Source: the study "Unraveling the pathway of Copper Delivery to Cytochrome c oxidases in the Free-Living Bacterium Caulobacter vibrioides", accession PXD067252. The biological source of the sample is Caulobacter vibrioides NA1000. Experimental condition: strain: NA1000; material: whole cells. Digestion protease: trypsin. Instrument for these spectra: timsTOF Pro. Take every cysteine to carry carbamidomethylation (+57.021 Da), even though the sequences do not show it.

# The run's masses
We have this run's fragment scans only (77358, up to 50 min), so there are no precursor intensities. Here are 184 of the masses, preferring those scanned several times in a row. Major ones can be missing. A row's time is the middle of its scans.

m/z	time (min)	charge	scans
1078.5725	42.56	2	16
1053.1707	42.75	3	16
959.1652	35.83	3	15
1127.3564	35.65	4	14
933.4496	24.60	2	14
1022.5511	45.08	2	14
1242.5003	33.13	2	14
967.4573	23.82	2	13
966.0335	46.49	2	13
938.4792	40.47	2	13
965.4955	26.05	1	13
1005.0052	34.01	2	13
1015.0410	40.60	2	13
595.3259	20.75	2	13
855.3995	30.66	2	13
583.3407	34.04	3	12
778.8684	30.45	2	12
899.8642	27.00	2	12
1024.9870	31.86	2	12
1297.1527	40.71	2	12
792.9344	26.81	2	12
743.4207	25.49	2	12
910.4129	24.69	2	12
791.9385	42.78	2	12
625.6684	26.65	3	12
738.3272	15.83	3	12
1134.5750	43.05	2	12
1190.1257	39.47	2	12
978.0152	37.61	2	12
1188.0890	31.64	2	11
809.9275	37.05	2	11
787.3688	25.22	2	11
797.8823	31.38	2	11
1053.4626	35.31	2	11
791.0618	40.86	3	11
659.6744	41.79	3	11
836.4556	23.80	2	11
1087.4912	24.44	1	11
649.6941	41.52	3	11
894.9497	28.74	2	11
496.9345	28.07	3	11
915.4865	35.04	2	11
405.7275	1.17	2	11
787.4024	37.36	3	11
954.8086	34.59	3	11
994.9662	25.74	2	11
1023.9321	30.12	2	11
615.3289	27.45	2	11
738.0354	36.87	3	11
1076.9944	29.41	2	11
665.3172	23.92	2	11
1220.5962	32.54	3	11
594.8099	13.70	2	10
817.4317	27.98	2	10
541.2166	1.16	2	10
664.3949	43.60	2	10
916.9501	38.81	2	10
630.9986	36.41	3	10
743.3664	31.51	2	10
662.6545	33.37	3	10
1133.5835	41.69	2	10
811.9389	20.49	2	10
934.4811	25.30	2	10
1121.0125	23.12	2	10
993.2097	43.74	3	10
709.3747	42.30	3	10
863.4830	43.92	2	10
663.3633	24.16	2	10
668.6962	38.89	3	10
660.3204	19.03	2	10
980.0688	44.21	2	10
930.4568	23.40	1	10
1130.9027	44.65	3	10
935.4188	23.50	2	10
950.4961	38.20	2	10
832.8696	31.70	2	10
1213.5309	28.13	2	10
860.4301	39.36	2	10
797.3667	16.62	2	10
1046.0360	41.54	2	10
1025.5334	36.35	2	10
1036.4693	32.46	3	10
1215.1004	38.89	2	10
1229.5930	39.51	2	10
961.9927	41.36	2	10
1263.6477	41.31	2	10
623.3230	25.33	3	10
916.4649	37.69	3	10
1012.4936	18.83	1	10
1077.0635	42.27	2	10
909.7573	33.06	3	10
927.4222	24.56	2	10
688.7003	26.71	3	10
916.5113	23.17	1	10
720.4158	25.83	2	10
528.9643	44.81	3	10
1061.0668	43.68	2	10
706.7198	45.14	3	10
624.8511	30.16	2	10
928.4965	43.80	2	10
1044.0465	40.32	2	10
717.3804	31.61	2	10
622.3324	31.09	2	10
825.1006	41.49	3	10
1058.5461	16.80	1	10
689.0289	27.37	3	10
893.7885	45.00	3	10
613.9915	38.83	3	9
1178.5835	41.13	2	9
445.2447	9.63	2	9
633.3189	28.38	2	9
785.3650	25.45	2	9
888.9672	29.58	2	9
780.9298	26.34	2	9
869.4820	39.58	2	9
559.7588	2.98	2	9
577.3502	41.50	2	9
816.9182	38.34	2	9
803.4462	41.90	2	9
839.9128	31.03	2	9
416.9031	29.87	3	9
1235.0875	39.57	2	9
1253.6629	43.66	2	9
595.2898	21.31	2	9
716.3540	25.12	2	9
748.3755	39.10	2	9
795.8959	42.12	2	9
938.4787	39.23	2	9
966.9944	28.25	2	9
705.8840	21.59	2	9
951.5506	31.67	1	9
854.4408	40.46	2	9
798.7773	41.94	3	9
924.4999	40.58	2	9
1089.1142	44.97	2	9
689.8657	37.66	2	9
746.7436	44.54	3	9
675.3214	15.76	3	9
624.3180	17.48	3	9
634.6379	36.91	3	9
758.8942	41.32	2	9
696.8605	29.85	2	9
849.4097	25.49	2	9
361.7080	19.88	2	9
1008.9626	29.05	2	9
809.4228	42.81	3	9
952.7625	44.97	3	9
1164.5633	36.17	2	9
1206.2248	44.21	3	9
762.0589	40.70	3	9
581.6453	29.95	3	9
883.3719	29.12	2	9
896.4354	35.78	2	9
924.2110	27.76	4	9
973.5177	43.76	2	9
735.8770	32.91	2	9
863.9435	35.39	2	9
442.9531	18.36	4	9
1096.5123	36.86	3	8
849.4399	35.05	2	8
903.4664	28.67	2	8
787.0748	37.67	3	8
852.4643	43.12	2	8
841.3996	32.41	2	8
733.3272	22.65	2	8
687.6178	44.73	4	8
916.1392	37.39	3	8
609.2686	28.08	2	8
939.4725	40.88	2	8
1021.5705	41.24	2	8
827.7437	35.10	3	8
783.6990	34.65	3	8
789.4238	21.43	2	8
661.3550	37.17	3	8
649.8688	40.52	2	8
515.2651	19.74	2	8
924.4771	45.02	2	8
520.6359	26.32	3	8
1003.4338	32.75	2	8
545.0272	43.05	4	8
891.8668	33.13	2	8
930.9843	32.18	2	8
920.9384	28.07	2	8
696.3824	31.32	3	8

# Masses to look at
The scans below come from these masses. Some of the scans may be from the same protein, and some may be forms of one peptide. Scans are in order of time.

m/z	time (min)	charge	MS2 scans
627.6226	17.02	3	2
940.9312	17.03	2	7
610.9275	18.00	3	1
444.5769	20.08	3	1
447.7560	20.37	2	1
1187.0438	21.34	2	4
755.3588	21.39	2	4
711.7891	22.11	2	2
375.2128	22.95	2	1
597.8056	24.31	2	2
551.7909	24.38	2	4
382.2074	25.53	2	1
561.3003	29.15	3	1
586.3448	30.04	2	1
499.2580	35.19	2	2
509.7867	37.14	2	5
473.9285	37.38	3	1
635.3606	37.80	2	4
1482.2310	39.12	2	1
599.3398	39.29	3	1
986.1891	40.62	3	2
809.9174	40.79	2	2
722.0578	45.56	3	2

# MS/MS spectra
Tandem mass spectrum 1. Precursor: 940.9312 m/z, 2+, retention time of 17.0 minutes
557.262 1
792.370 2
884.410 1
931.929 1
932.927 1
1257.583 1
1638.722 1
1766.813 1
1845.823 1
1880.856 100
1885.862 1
Assigned peaks:
  557.26 b5
  792.37 y6
  884.41 b9-NH3
  931.93 precursor-H2O²⁺
  1638.72 y15
  1766.81 y16
  1880.86 precursor
Top candidate: NKGEQTTAAGMYSETHR - high
Protein: Bifunctional protein FolD (folD, B8H4A3)

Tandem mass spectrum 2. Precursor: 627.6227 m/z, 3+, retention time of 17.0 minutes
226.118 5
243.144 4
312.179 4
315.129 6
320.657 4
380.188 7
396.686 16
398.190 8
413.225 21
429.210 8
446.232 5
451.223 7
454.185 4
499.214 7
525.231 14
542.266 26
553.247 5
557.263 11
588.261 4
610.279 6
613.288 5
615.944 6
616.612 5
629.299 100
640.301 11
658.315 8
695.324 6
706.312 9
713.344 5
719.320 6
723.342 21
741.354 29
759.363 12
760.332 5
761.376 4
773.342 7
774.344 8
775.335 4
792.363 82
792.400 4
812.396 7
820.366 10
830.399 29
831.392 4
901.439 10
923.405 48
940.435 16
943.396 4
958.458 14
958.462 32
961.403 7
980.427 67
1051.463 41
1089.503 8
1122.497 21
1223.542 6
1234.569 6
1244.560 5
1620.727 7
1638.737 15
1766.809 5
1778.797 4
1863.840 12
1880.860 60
The same neutral mass as scan 1, in a different charge state and at about the same time. The peaks in common include that scan's b5, y6, y15 and y16.
Assigned peaks:
  226.12 b2-NH3
  243.14 b2
  312.18 y2
  315.13 internal GEQ
  320.66 b6-H2O²⁺
  380.19 b7²⁺
  396.69 y6²⁺
  413.23 y3
  429.21 b4
  451.22 b9²⁺
  542.27 y4
  553.25 y10-NH3²⁺
  557.26 b5
  629.30 y5
  640.30 b6-H2O
  658.32 b6
  741.35 b7-H2O
  759.36 b7
  774.34 y6-H2O
  775.34 y6-NH3
  792.36 y6
  812.40 b8-H2O
  830.40 b8
  901.44 b9
  923.41 y7
  958.46 b10
  980.43 y8
  1051.46 y9
  1089.50 b11
  1122.50 y10
  1223.54 y11
  1620.73 y15-H2O
  1638.74 y15
  1766.81 y16
  1880.86 precursor
Top candidate: NKGEQTTAAGMYSETHR - very high
Protein: Bifunctional protein FolD (folD, B8H4A3)

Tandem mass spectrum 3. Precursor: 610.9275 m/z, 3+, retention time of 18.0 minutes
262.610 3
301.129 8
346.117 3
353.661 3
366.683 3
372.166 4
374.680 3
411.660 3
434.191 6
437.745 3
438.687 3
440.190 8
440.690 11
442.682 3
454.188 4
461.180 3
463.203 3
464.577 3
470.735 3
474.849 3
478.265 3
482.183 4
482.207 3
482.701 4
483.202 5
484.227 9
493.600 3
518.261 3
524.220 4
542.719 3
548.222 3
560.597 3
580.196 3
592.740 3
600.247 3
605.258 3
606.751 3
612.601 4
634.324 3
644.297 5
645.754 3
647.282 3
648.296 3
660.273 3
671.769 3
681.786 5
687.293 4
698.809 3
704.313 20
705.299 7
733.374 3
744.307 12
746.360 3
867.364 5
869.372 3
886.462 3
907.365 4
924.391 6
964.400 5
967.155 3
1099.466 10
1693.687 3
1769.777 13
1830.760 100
Assigned peaks:
  262.61 b4²⁺
  434.19 y7²⁺
  454.19 b7²⁺
  482.70 b8²⁺
  484.23 y4
  524.22 b4
  592.74 b10²⁺
  605.26 precursor-NH3³⁺
  645.75 y11-NH3²⁺
  647.28 y5
  687.29 b5
  704.31 y6
  744.31 b6
  867.36 y7
  907.37 b7
  924.39 y8
  964.40 b8
  1693.69 y14
  1830.76 precursor
Top candidate: HDRDYGYGYGYGHDR - very high
Protein: Uncharacterized protein (CCNA_03327, A0A0H3CCU2)

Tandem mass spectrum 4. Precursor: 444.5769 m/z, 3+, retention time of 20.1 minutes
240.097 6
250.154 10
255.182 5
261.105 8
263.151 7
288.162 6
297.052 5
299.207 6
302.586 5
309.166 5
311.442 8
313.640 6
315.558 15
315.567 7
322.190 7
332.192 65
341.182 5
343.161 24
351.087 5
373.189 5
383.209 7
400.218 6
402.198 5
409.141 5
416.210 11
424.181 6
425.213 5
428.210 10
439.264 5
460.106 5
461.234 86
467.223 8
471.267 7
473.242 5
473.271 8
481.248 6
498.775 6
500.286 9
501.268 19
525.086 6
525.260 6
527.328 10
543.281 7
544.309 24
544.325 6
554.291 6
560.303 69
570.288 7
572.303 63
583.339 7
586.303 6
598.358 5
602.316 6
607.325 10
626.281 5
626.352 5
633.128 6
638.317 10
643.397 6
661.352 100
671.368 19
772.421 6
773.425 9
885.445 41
Assigned peaks:
  332.19 y4
  343.16 internal DGVA
  400.22 internal KDGV
  402.20 b4
  461.23 y5
  473.27 a5
  501.27 b5
  543.28 y6-NH3
  544.31 a6
  554.29 b6-H2O
  560.30 y6
  572.30 b6
  607.33 y13-NH3²⁺
  661.35 y7
  671.37 b7
  772.42 b8
Top candidate: TKDGVAVTVEAGGK - very high
Protein: Dihydrolipoyl dehydrogenase (CCNA_01805, A0A0H3C955)

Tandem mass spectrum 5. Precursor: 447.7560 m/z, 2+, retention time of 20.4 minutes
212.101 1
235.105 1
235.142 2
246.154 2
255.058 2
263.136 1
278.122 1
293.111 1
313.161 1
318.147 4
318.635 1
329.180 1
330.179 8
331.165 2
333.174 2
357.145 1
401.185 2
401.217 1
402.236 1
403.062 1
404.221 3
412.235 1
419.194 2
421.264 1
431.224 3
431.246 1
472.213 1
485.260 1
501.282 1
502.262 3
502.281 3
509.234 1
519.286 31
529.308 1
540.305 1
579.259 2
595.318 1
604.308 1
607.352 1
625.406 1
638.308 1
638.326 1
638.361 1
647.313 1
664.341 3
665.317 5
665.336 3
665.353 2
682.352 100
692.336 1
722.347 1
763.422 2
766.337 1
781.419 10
Assigned peaks:
  235.11 internal YA
  246.15 y2
  330.18 y3-NH3
  431.22 y4-NH3
  501.28 y5-H2O
  502.26 y5-NH3
  519.29 y5
  664.34 y6-H2O
  665.32 y6-NH3
  682.35 y6
  763.42 y7-H2O
  781.42 y7
Top candidate: LVYATTAR - very high
Protein: LasT-family rRNA methylase (CCNA_02605, A0A0H3CB27)

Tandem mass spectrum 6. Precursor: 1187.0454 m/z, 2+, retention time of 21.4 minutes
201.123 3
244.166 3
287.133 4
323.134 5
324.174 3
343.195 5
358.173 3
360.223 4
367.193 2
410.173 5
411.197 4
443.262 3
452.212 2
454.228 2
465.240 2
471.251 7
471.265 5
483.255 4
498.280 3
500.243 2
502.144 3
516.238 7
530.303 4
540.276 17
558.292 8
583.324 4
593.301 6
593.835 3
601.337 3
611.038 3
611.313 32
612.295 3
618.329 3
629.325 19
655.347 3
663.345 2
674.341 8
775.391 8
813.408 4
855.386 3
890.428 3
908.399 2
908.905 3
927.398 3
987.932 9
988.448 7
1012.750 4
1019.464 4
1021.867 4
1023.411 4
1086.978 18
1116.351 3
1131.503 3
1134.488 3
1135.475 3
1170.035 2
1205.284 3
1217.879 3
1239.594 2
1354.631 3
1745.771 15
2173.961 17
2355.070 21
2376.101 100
Assigned peaks:
  201.12 b2
  244.17 y2
  287.13 internal SAQ
  358.17 internal SAQA
  443.26 a5
  454.23 b5-NH3
  471.25 b5
  540.28 b6-H2O
  558.29 b6
  611.31 b7-H2O
  612.30 b7-NH3
  629.33 b7
  674.34 y8
  775.39 y9
  813.41 b9
  890.43 y10
  908.40 y20²⁺
  908.91 y20²⁺ iso1
  1019.46 y11
  1086.98 y24²⁺
  1134.49 y12
  1239.59 b14
  1354.63 b15
Top candidate: LSAQASAPSPSGNADEDTGGGSTAPK - high
Protein: ATP synthase protein I (CCNA_00374, A0A0H3C5Q8)

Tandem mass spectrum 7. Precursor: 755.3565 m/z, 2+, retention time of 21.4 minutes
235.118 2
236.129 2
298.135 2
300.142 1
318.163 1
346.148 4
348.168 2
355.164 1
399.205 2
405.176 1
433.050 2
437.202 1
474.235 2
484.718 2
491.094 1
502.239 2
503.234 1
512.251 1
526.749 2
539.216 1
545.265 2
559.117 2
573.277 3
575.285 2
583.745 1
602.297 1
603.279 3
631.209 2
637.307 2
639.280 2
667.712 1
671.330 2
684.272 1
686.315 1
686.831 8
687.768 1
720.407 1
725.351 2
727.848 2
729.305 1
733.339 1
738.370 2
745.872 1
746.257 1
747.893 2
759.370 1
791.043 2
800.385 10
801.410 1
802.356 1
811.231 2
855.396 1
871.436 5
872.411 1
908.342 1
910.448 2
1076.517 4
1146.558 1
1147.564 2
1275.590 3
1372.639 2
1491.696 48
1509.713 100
Assigned peaks:
  235.12 b2
  346.15 b3-H2O
  503.23 b10²⁺
  602.30 y6
  639.28 b6
  686.32 y7-NH3
  686.83 y14²⁺
  800.39 y8
  871.44 y9
  1146.56 y12
  1275.59 y13
  1372.64 y14
Top candidate: HPEAGFAPTPGSADR - high
Protein: Glutathione S-transferase (CCNA_01602, A0A0H3C8D0)

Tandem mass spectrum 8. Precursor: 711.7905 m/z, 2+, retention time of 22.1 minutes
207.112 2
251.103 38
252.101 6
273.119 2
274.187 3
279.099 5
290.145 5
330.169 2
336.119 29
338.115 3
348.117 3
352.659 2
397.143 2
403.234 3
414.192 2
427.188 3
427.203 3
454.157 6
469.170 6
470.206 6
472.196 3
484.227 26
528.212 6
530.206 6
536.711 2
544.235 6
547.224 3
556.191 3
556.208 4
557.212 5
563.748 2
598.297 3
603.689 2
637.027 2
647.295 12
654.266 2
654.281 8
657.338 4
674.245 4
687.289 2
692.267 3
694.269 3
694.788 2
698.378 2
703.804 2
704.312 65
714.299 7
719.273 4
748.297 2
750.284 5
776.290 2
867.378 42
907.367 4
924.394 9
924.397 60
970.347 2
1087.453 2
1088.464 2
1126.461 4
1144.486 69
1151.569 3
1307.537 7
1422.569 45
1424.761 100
Relative to scan 3, the neutral mass is about 408.19 Da lighter. Shared peaks include that scan's y4, y5, y6, y7 and y8. Moved by the same mass: that scan's b5 to 279.10 (b2 here), b6 to 336.12 (b3 here), b8 to 556.21 (b5 here).
Assigned peaks:
  251.10 a2
  273.12 y2-NH3
  279.10 b2
  290.15 y2
  336.12 b3
  352.66 y6²⁺
  427.20 y3
  484.23 y4
  528.21 a5
  544.24 y9²⁺
  556.21 b5
  563.75 y10-H2O²⁺
  647.30 y5
  654.28 y11²⁺
  687.29 y6-NH3
  704.31 y6
  719.27 b6
  748.30 a7
  776.29 b7
  867.38 y7
  907.37 y8-NH3
  924.40 y8
  1087.45 y9
  1088.46 y9 iso1
  1126.46 y10-H2O
  1144.49 y10
  1307.54 y11
  1422.57 precursor
Top candidate: DYGYGYGYGHDR - very high
Protein: Uncharacterized protein (CCNA_03327, A0A0H3CCU2)

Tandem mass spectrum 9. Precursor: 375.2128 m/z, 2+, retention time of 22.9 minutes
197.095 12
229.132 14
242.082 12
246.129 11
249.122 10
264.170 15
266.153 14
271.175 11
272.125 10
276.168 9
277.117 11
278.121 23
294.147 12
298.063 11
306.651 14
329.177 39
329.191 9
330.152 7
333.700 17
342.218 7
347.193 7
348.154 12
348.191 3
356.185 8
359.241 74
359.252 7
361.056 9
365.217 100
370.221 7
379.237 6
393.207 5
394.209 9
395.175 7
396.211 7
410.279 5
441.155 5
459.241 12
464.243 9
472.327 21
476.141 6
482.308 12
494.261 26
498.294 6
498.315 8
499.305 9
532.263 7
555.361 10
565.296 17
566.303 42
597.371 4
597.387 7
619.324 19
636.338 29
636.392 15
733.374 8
Assigned peaks:
  329.18 y3-H2O
  347.19 y3
  494.26 y4
  565.30 y5
  636.34 y6
Top candidate: LAAFEAK - high
Protein: ATP synthase protein I (CCNA_00374, A0A0H3C5Q8)

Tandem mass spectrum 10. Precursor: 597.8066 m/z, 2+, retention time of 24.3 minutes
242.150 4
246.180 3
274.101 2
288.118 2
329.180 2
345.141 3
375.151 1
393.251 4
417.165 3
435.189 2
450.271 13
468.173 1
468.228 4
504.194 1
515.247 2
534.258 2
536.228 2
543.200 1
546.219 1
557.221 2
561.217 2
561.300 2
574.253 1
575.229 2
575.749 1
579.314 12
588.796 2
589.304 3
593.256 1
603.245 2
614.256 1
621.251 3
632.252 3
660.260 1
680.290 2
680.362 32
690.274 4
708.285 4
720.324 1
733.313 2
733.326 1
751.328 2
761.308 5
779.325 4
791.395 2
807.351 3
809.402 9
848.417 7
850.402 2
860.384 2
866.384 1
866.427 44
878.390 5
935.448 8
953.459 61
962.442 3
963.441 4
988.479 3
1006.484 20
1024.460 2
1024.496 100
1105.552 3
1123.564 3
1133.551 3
Assigned peaks:
  242.15 b3
  246.18 y2
  274.10 internal SGE
  288.12 internal GET
  329.18 b4
  345.14 internal ASGE
  375.15 internal SGET
  393.25 y3
  435.19 internal TEGF
  450.27 y4
  468.23 y9-H2O²⁺
  515.25 b6
  561.30 y5-H2O
  579.31 y5
  588.80 precursor-H2O²⁺
  680.36 y6
  791.40 y7-H2O
  809.40 y7
  848.42 y8-H2O
  866.43 y8
  935.45 y9-H2O
  953.46 y9
  1006.48 y10-H2O
  1024.50 y10
  1105.55 y11-H2O
  1123.56 y11
Top candidate: AVASGETEGFVK - very high
Protein: Dihydrolipoyl dehydrogenase (CCNA_01805, A0A0H3C955)

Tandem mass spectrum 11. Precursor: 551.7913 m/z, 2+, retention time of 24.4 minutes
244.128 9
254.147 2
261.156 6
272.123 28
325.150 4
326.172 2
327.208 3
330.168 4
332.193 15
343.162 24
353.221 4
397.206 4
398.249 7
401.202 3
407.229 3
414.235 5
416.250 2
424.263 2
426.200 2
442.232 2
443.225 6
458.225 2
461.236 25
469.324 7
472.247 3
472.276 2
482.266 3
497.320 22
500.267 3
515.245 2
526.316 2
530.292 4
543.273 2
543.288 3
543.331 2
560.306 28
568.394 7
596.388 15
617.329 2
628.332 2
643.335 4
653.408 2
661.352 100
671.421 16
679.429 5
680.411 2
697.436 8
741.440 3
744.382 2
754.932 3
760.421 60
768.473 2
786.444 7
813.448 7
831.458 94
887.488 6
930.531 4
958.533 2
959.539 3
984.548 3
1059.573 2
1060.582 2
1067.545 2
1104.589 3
Relative to scan 4, this peptide measures about 229.14 Da lighter. Recurring here: that scan's y4, y5, y6 and y7. Moved by the same mass: that scan's b5 to 272.12 (b3 here), b6 to 343.16 (b4 here), b7 to 442.23 (b5 here), b8 to 543.27 (b6 here).
Assigned peaks:
  244.13 a3
  261.16 y3
  272.12 b3
  325.15 b4-H2O
  330.17 internal TVE
  332.19 y4
  343.16 b4
  401.20 internal TVEA
  407.23 y9-H2O²⁺
  414.24 a5
  442.23 b5
  443.23 y5-H2O
  461.24 y5
  543.27 b6
  560.31 y6
  661.35 y7
  760.42 y8
  813.45 y9-H2O
  831.46 y9
  930.53 y10
Top candidate: DGVAVTVEAGGK - very high
Protein: Dihydrolipoyl dehydrogenase (CCNA_01805, A0A0H3C955)

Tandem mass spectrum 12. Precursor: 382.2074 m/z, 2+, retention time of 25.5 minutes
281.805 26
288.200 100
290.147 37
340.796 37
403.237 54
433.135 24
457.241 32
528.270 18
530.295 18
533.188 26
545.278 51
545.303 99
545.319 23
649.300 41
Assigned peaks:
  288.20 y2
  290.15 b3
  403.24 y3
  457.24 y4-NH3
  528.27 y5-NH3
  545.30 y5
Top candidate: AFAADLR - very high
Protein: Bifunctional protein FolD (folD, B8H4A3)

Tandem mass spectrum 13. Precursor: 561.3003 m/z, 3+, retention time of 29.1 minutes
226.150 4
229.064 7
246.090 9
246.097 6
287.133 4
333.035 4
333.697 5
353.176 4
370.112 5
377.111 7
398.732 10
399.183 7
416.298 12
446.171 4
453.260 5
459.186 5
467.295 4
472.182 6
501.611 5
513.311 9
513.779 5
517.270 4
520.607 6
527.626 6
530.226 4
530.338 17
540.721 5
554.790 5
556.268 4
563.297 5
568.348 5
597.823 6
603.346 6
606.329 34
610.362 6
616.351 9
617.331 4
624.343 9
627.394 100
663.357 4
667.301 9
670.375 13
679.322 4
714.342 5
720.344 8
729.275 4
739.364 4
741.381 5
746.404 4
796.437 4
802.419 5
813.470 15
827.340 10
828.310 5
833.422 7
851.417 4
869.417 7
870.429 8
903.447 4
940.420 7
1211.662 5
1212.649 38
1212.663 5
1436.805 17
Assigned peaks:
  229.06 b2-NH3
  246.09 b2
  398.73 y6-NH3²⁺
  416.30 y3
  513.31 y4-NH3
  513.78 y8-NH3²⁺
  530.34 y4
  597.82 y10-NH3²⁺
  606.33 y10²⁺
  610.36 y5-NH3
  627.39 y5
  670.38 y11²⁺
  796.44 y6-NH3
  813.47 y6
  851.42 b8-H2O
  869.42 b8
  1211.66 y10
  1212.66 y10 iso1
  1436.81 y12
Top candidate: NMPKPATEWPNLKR - very high
Protein: Glutathione S-transferase (CCNA_01602, A0A0H3C8D0)

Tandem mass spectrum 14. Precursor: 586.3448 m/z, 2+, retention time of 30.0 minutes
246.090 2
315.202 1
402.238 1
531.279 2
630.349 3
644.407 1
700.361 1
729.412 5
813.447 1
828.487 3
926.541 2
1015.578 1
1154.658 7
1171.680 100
Assigned peaks:
  644.41 y6
  700.36 b6
  813.45 b7
  926.54 b8
  1015.58 y9
  1171.68 precursor
Top candidate: REEIATLIAR - high
Protein: N-succinylglutamate 5-semialdehyde dehydrogenase 1 (astD1, Q9AAL5)
Apparently also in the isolation window: MNVVVVESPAK (2+), giving b2 246.09, y3 315.20, y4 402.24, y5 531.28, y6 630.35, y7 729.41, y8 828.49

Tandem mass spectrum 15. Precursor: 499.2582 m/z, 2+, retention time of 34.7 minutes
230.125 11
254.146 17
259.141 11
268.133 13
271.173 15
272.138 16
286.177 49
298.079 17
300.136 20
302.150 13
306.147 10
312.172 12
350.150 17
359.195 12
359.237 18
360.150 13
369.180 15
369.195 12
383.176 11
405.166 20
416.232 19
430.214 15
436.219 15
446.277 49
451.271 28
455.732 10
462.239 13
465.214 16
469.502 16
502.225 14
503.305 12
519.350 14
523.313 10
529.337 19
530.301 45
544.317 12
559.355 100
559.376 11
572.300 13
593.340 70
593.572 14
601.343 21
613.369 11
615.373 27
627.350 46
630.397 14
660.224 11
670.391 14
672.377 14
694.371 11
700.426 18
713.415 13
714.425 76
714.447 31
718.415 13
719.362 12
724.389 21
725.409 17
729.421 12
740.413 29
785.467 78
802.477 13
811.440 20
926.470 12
Assigned peaks:
  271.17 y2-NH3
  451.27 y3
  593.34 y5
  740.41 y6
  811.44 y7
  926.47 y8
Top candidate: ADAFAAYIR - high
Protein: Aminobutyraldehyde dehydrogenase (CCNA_03278, A0A0H3CB81)

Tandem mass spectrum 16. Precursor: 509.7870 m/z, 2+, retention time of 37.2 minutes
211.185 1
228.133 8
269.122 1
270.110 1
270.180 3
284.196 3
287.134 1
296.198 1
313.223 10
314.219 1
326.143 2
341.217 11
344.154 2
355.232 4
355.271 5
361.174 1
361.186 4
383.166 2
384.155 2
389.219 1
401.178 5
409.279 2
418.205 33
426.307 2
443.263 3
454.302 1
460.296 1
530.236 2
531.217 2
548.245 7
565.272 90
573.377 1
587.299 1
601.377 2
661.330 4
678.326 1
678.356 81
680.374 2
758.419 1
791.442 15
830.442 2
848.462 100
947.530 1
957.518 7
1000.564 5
Assigned peaks:
  228.13 b3
  270.18 internal VGL
  284.20 internal GLL
  287.13 y2-NH3
  313.22 a4
  341.22 b4
  344.15 y3-NH3
  361.19 y3
  401.18 y4-NH3
  418.21 y4
  426.31 a5
  454.30 b5
  548.25 y5-NH3
  565.27 y5
  573.38 a6
  601.38 b6
  661.33 y6-NH3
  678.36 y6
  791.44 y7
  830.44 y8-H2O
  848.46 y8
  947.53 y9
Top candidate: AVGLLFGGER - very high
Protein: LasT-family rRNA methylase (CCNA_02605, A0A0H3CB27)

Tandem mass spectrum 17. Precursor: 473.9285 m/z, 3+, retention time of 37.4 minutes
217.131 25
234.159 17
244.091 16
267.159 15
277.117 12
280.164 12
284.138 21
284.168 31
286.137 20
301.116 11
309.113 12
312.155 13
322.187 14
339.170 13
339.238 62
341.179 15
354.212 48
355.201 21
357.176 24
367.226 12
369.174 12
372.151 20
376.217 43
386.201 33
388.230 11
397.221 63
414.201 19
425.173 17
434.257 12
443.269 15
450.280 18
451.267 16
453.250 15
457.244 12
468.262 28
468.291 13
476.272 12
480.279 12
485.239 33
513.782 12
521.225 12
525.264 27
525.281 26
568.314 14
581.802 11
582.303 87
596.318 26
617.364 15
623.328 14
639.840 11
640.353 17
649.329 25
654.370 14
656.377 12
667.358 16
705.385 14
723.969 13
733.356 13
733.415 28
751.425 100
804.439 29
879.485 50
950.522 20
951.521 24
Assigned peaks:
  284.17 y2
  322.19 internal LAH
  339.17 b4-H2O
  357.18 b4
  376.22 y6²⁺
  397.22 internal PWL
  450.28 y4-H2O
  451.27 y4-NH3
  468.26 internal APWL
  468.29 y4
  654.37 y5
  751.43 y6
  879.49 y8
  950.52 y9
Top candidate: AIGDIAGAPWLAHK - very high
Protein: Dihydrolipoyl dehydrogenase (CCNA_01805, A0A0H3C955)

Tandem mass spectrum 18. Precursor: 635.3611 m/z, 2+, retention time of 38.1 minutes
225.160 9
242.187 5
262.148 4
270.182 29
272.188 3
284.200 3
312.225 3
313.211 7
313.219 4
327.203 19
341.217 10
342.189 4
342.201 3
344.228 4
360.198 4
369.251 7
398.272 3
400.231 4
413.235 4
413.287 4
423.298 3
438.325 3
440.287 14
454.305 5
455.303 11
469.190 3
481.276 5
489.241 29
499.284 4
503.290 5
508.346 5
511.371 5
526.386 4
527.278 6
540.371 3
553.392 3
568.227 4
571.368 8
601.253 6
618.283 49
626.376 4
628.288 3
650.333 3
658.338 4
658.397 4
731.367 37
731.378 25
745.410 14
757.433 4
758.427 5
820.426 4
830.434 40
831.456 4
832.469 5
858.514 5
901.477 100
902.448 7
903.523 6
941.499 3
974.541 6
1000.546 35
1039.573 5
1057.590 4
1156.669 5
Assigned peaks:
  242.19 a3
  270.18 b3
  312.23 internal LVV
  342.19 y3-H2O
  342.20 internal VLE
  360.20 y3
  369.25 b4
  440.29 b5
  489.24 y4
  601.25 y5-NH3
  618.28 y5
  731.37 y6
  830.43 y7
  901.48 y8
  1000.55 y9
Top candidate: GLVVAVLEEQGR - very high
Protein: Aminobutyraldehyde dehydrogenase (CCNA_03278, A0A0H3CB81)

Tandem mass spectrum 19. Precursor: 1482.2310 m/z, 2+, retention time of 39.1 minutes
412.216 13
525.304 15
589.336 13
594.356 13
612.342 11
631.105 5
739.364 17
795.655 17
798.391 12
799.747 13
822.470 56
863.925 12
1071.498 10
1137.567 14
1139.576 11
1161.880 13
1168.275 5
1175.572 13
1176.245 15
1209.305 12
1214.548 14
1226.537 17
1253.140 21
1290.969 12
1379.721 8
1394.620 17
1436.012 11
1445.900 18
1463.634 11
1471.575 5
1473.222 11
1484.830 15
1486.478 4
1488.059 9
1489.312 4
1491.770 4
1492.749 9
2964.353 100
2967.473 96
Assigned peaks:
  412.22 b4
  525.30 b5
  612.34 b6
  739.36 y7
  822.47 b8
  863.93 y17²⁺
  1071.50 y21²⁺
  1473.22 precursor-H2O²⁺
  1492.75 y15
Top candidate: TPNVLSPIPGCTYANPQ(+0.98)VASVGYTEAGAK - low / TPNVLSPIPGCTYAN(+0.98)PQVASVGYTEAGAK - very low
The site of the modification is ambiguous.
Protein: Dihydrolipoyl dehydrogenase (CCNA_01805, A0A0H3C955), if the peptide is right

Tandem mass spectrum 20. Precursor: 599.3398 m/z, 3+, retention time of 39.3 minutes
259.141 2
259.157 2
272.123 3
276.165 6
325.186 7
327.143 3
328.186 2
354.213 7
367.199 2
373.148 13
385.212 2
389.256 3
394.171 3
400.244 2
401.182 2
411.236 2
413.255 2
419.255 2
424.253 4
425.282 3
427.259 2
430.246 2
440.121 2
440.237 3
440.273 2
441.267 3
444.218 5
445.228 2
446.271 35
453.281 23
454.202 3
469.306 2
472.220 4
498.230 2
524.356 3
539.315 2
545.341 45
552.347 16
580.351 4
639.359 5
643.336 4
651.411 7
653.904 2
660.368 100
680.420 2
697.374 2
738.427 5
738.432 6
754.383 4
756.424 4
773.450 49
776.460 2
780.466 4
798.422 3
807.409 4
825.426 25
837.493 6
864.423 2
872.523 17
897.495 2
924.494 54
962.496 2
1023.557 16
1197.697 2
Assigned peaks:
  259.14 y2-NH3
  272.12 internal DVG
  276.17 y2
  325.19 internal PGAV
  328.19 internal VID
  354.21 internal KPGA
  373.15 b3
  389.26 y3
  401.18 internal DWV
  424.25 internal PGAVV
  446.27 y4
  454.20 b4-H2O
  472.22 b4
  545.34 y5
  643.34 y6-NH3
  653.90 y13-H2O²⁺
  660.37 y6
  697.37 b6
  754.38 b7
  756.42 y7-NH3
  773.45 y7
  807.41 b8-H2O
  825.43 b8
  872.52 y8
  924.49 b9
  1023.56 b10
Top candidate: ADWVKPGAVVIDVGITR - very high
Protein: Bifunctional protein FolD (folD, B8H4A3)

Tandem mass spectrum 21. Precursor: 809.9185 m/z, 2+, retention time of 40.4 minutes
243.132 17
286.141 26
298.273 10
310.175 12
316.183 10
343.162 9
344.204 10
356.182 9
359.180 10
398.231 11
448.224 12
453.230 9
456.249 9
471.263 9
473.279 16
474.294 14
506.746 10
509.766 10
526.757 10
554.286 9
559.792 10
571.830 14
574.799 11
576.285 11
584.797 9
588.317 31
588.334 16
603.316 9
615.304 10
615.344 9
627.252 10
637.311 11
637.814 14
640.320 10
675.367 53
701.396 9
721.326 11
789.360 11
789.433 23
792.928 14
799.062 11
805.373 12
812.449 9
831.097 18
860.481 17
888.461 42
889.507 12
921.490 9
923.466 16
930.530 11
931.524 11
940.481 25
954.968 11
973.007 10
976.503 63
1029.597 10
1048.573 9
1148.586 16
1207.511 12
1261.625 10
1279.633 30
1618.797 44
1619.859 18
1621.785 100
Assigned peaks:
  453.23 b4-H2O
  456.25 y4-NH3
  473.28 y4
  554.29 b5-H2O
  574.80 y11²⁺
  588.32 y5
  701.40 y6
  976.50 y9
  1148.59 y11
Top candidate: DLLETASTSIDQVAR - high
Protein: AraC-family transcription regulator FtrA (ftrA, A0A0H3CCD4)

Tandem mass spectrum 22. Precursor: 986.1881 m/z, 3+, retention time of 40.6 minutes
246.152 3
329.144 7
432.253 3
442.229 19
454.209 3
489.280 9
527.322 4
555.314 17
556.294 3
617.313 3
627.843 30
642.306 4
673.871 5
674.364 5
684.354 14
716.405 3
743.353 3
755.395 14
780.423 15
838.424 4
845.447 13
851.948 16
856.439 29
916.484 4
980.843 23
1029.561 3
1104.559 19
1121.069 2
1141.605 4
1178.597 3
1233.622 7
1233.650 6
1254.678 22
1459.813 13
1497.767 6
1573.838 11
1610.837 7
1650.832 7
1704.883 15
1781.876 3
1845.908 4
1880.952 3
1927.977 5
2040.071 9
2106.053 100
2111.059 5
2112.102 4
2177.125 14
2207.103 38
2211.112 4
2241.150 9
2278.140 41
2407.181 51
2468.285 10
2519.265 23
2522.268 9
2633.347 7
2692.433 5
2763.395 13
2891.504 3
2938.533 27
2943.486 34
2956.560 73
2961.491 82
Assigned peaks:
  246.15 y2
  432.25 y4
  442.23 internal QLAE
  454.21 internal VPPC
  489.28 y5
  617.31 b12²⁺
  627.84 y12²⁺
  673.87 b13²⁺
  716.41 y7
  780.42 b8
  845.45 y8
  851.95 b16²⁺
  916.48 y9
  1029.56 y10
  1121.07 b21²⁺
  1178.60 y22-NH3²⁺
  1233.62 b12
  1254.68 y12
  1459.81 b14
  1497.77 y14
  1573.84 b15
  1610.84 y15
  1927.98 b18
  2112.10 b20
  2177.13 y20
  2241.15 b21
  2468.29 b23
  2956.56 precursor
Top candidate: TDAPAKPVPPCVILNEPQLAENIGSVAR - high
Protein: LasT-family rRNA methylase (CCNA_02605, A0A0H3CB27)

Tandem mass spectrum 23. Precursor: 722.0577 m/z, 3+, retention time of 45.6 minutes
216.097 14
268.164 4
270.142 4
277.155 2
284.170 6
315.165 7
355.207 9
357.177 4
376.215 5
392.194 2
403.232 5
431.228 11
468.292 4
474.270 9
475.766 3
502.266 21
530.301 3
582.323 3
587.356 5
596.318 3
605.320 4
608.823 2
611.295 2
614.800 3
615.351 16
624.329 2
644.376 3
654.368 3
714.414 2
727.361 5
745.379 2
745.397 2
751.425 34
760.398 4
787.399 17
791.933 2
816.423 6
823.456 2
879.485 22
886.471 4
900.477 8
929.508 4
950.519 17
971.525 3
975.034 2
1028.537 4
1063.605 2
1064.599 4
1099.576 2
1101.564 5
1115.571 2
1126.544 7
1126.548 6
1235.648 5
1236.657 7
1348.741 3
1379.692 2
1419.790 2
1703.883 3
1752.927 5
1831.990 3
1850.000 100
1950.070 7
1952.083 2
Compared with scan 17, the neutral mass is about 744.39 Da heavier. Shared peaks include that scan's y2, y4, y5, y6, y6²⁺, y8 and y9. Moved by the same mass: scan 17's b4 to 1101.56 (b11 here).
Assigned peaks:
  216.10 b2
  268.16 internal PGL
  277.16 internal LY
  284.17 y2
  315.17 b3
  355.21 y3
  357.18 internal AIGD
  376.22 y6²⁺
  431.23 internal PGLY
  468.29 y4
  475.77 y9²⁺
  502.27 internal PGLYA
  582.32 b6
  605.32 internal PWLAH
  615.35 internal PGLYAI
  654.37 y5
  745.40 b7
  751.43 y6
  791.93 y15²⁺
  816.42 b8
  879.49 y8
  929.51 b9
  950.52 y9
  975.03 y19²⁺
  1063.61 y10
  1101.56 b11
  1235.65 y12
  1236.66 y12 iso1
  1348.74 y13
  1419.79 y14
  1752.93 y17
  1831.99 y18-H2O
  1850.00 y18
Top candidate: TNVPGLYAIGDIAGAPWLAHK - very high
Protein: Dihydrolipoyl dehydrogenase (CCNA_01805, A0A0H3C955)

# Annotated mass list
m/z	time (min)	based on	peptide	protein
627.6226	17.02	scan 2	NKGEQTTAAGMYSETHR	folD
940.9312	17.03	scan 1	NKGEQTTAAGMYSETHR	folD
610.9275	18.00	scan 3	HDRDYGYGYGYGHDR	Uncharacterized protein (A0A0H3CCU2)
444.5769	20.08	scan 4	TKDGVAVTVEAGGK	Dihydrolipoyl dehydrogenase (A0A0H3C955)
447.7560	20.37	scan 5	LVYATTAR	LasT-family rRNA methylase (A0A0H3CB27)
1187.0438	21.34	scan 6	LSAQASAPSPSGNADEDTGGGSTAPK	ATP synthase protein I (A0A0H3C5Q8)
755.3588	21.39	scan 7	HPEAGFAPTPGSADR	Glutathione S-transferase (A0A0H3C8D0)
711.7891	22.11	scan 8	DYGYGYGYGHDR	Uncharacterized protein (A0A0H3CCU2)
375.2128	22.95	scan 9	LAAFEAK	ATP synthase protein I (A0A0H3C5Q8)
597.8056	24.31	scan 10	AVASGETEGFVK	Dihydrolipoyl dehydrogenase (A0A0H3C955)
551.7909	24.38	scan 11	DGVAVTVEAGGK	Dihydrolipoyl dehydrogenase (A0A0H3C955)
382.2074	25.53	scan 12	AFAADLR	folD
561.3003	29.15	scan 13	NMPKPATEWPNLKR	Glutathione S-transferase (A0A0H3C8D0)
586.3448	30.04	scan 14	REEIATLIAR	astD1
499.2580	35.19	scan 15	ADAFAAYIR	Aminobutyraldehyde dehydrogenase (A0A0H3CB81)
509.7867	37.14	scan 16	AVGLLFGGER	LasT-family rRNA methylase (A0A0H3CB27)
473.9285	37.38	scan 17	AIGDIAGAPWLAHK	Dihydrolipoyl dehydrogenase (A0A0H3C955)
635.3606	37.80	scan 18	GLVVAVLEEQGR	Aminobutyraldehyde dehydrogenase (A0A0H3CB81)
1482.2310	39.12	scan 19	TPNVLSPIPGCTYANPQ(+0.98)VASVGYTEAGAK (only a guess)	Dihydrolipoyl dehydrogenase (A0A0H3C955), if the peptide is right
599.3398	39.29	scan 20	ADWVKPGAVVIDVGITR	folD
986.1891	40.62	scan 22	TDAPAKPVPPCVILNEPQLAENIGSVAR	LasT-family rRNA methylase (A0A0H3CB27)
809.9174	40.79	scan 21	DLLETASTSIDQVAR	ftrA
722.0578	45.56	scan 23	TNVPGLYAIGDIAGAPWLAHK	Dihydrolipoyl dehydrogenase (A0A0H3C955)

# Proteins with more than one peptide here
- Scans 1, 2, 12 and 20: 3 peptides of Bifunctional protein FolD (folD, B8H4A3). These scans cover residues 11-17, 54-70 and 219-235 of its 297 residues.
- Scans 3 and 8: 2 peptides of Uncharacterized protein (CCNA_03327, A0A0H3CCU2). These scans cover residues 99-113 of its 121 residues.
- Scans 4, 10, 11, 17 and 23: 5 peptides of Dihydrolipoyl dehydrogenase (CCNA_01805, A0A0H3C955). These scans cover residues 248-261, 303-323 and 387-398 of its 466 residues. Scan 19 may belong here too.
- Scans 5, 16 and 22: 3 peptides of LasT-family rRNA methylase (CCNA_02605, A0A0H3CB27). These scans cover residues 2-29, 82-89 and 116-125 of its 263 residues.
- Scans 6 and 9: 2 peptides of ATP synthase protein I (CCNA_00374, A0A0H3C5Q8). These scans cover residues 19-25 and 97-122 of its 126 residues.
- Scans 7 and 13: 2 peptides of Glutathione S-transferase (CCNA_01602, A0A0H3C8D0). These scans cover residues 77-91 and 173-186 of its 212 residues.
- Scans 15 and 18: 2 peptides of Aminobutyraldehyde dehydrogenase (CCNA_03278, A0A0H3CB81). These scans cover residues 28-39 and 290-298 of its 372 residues.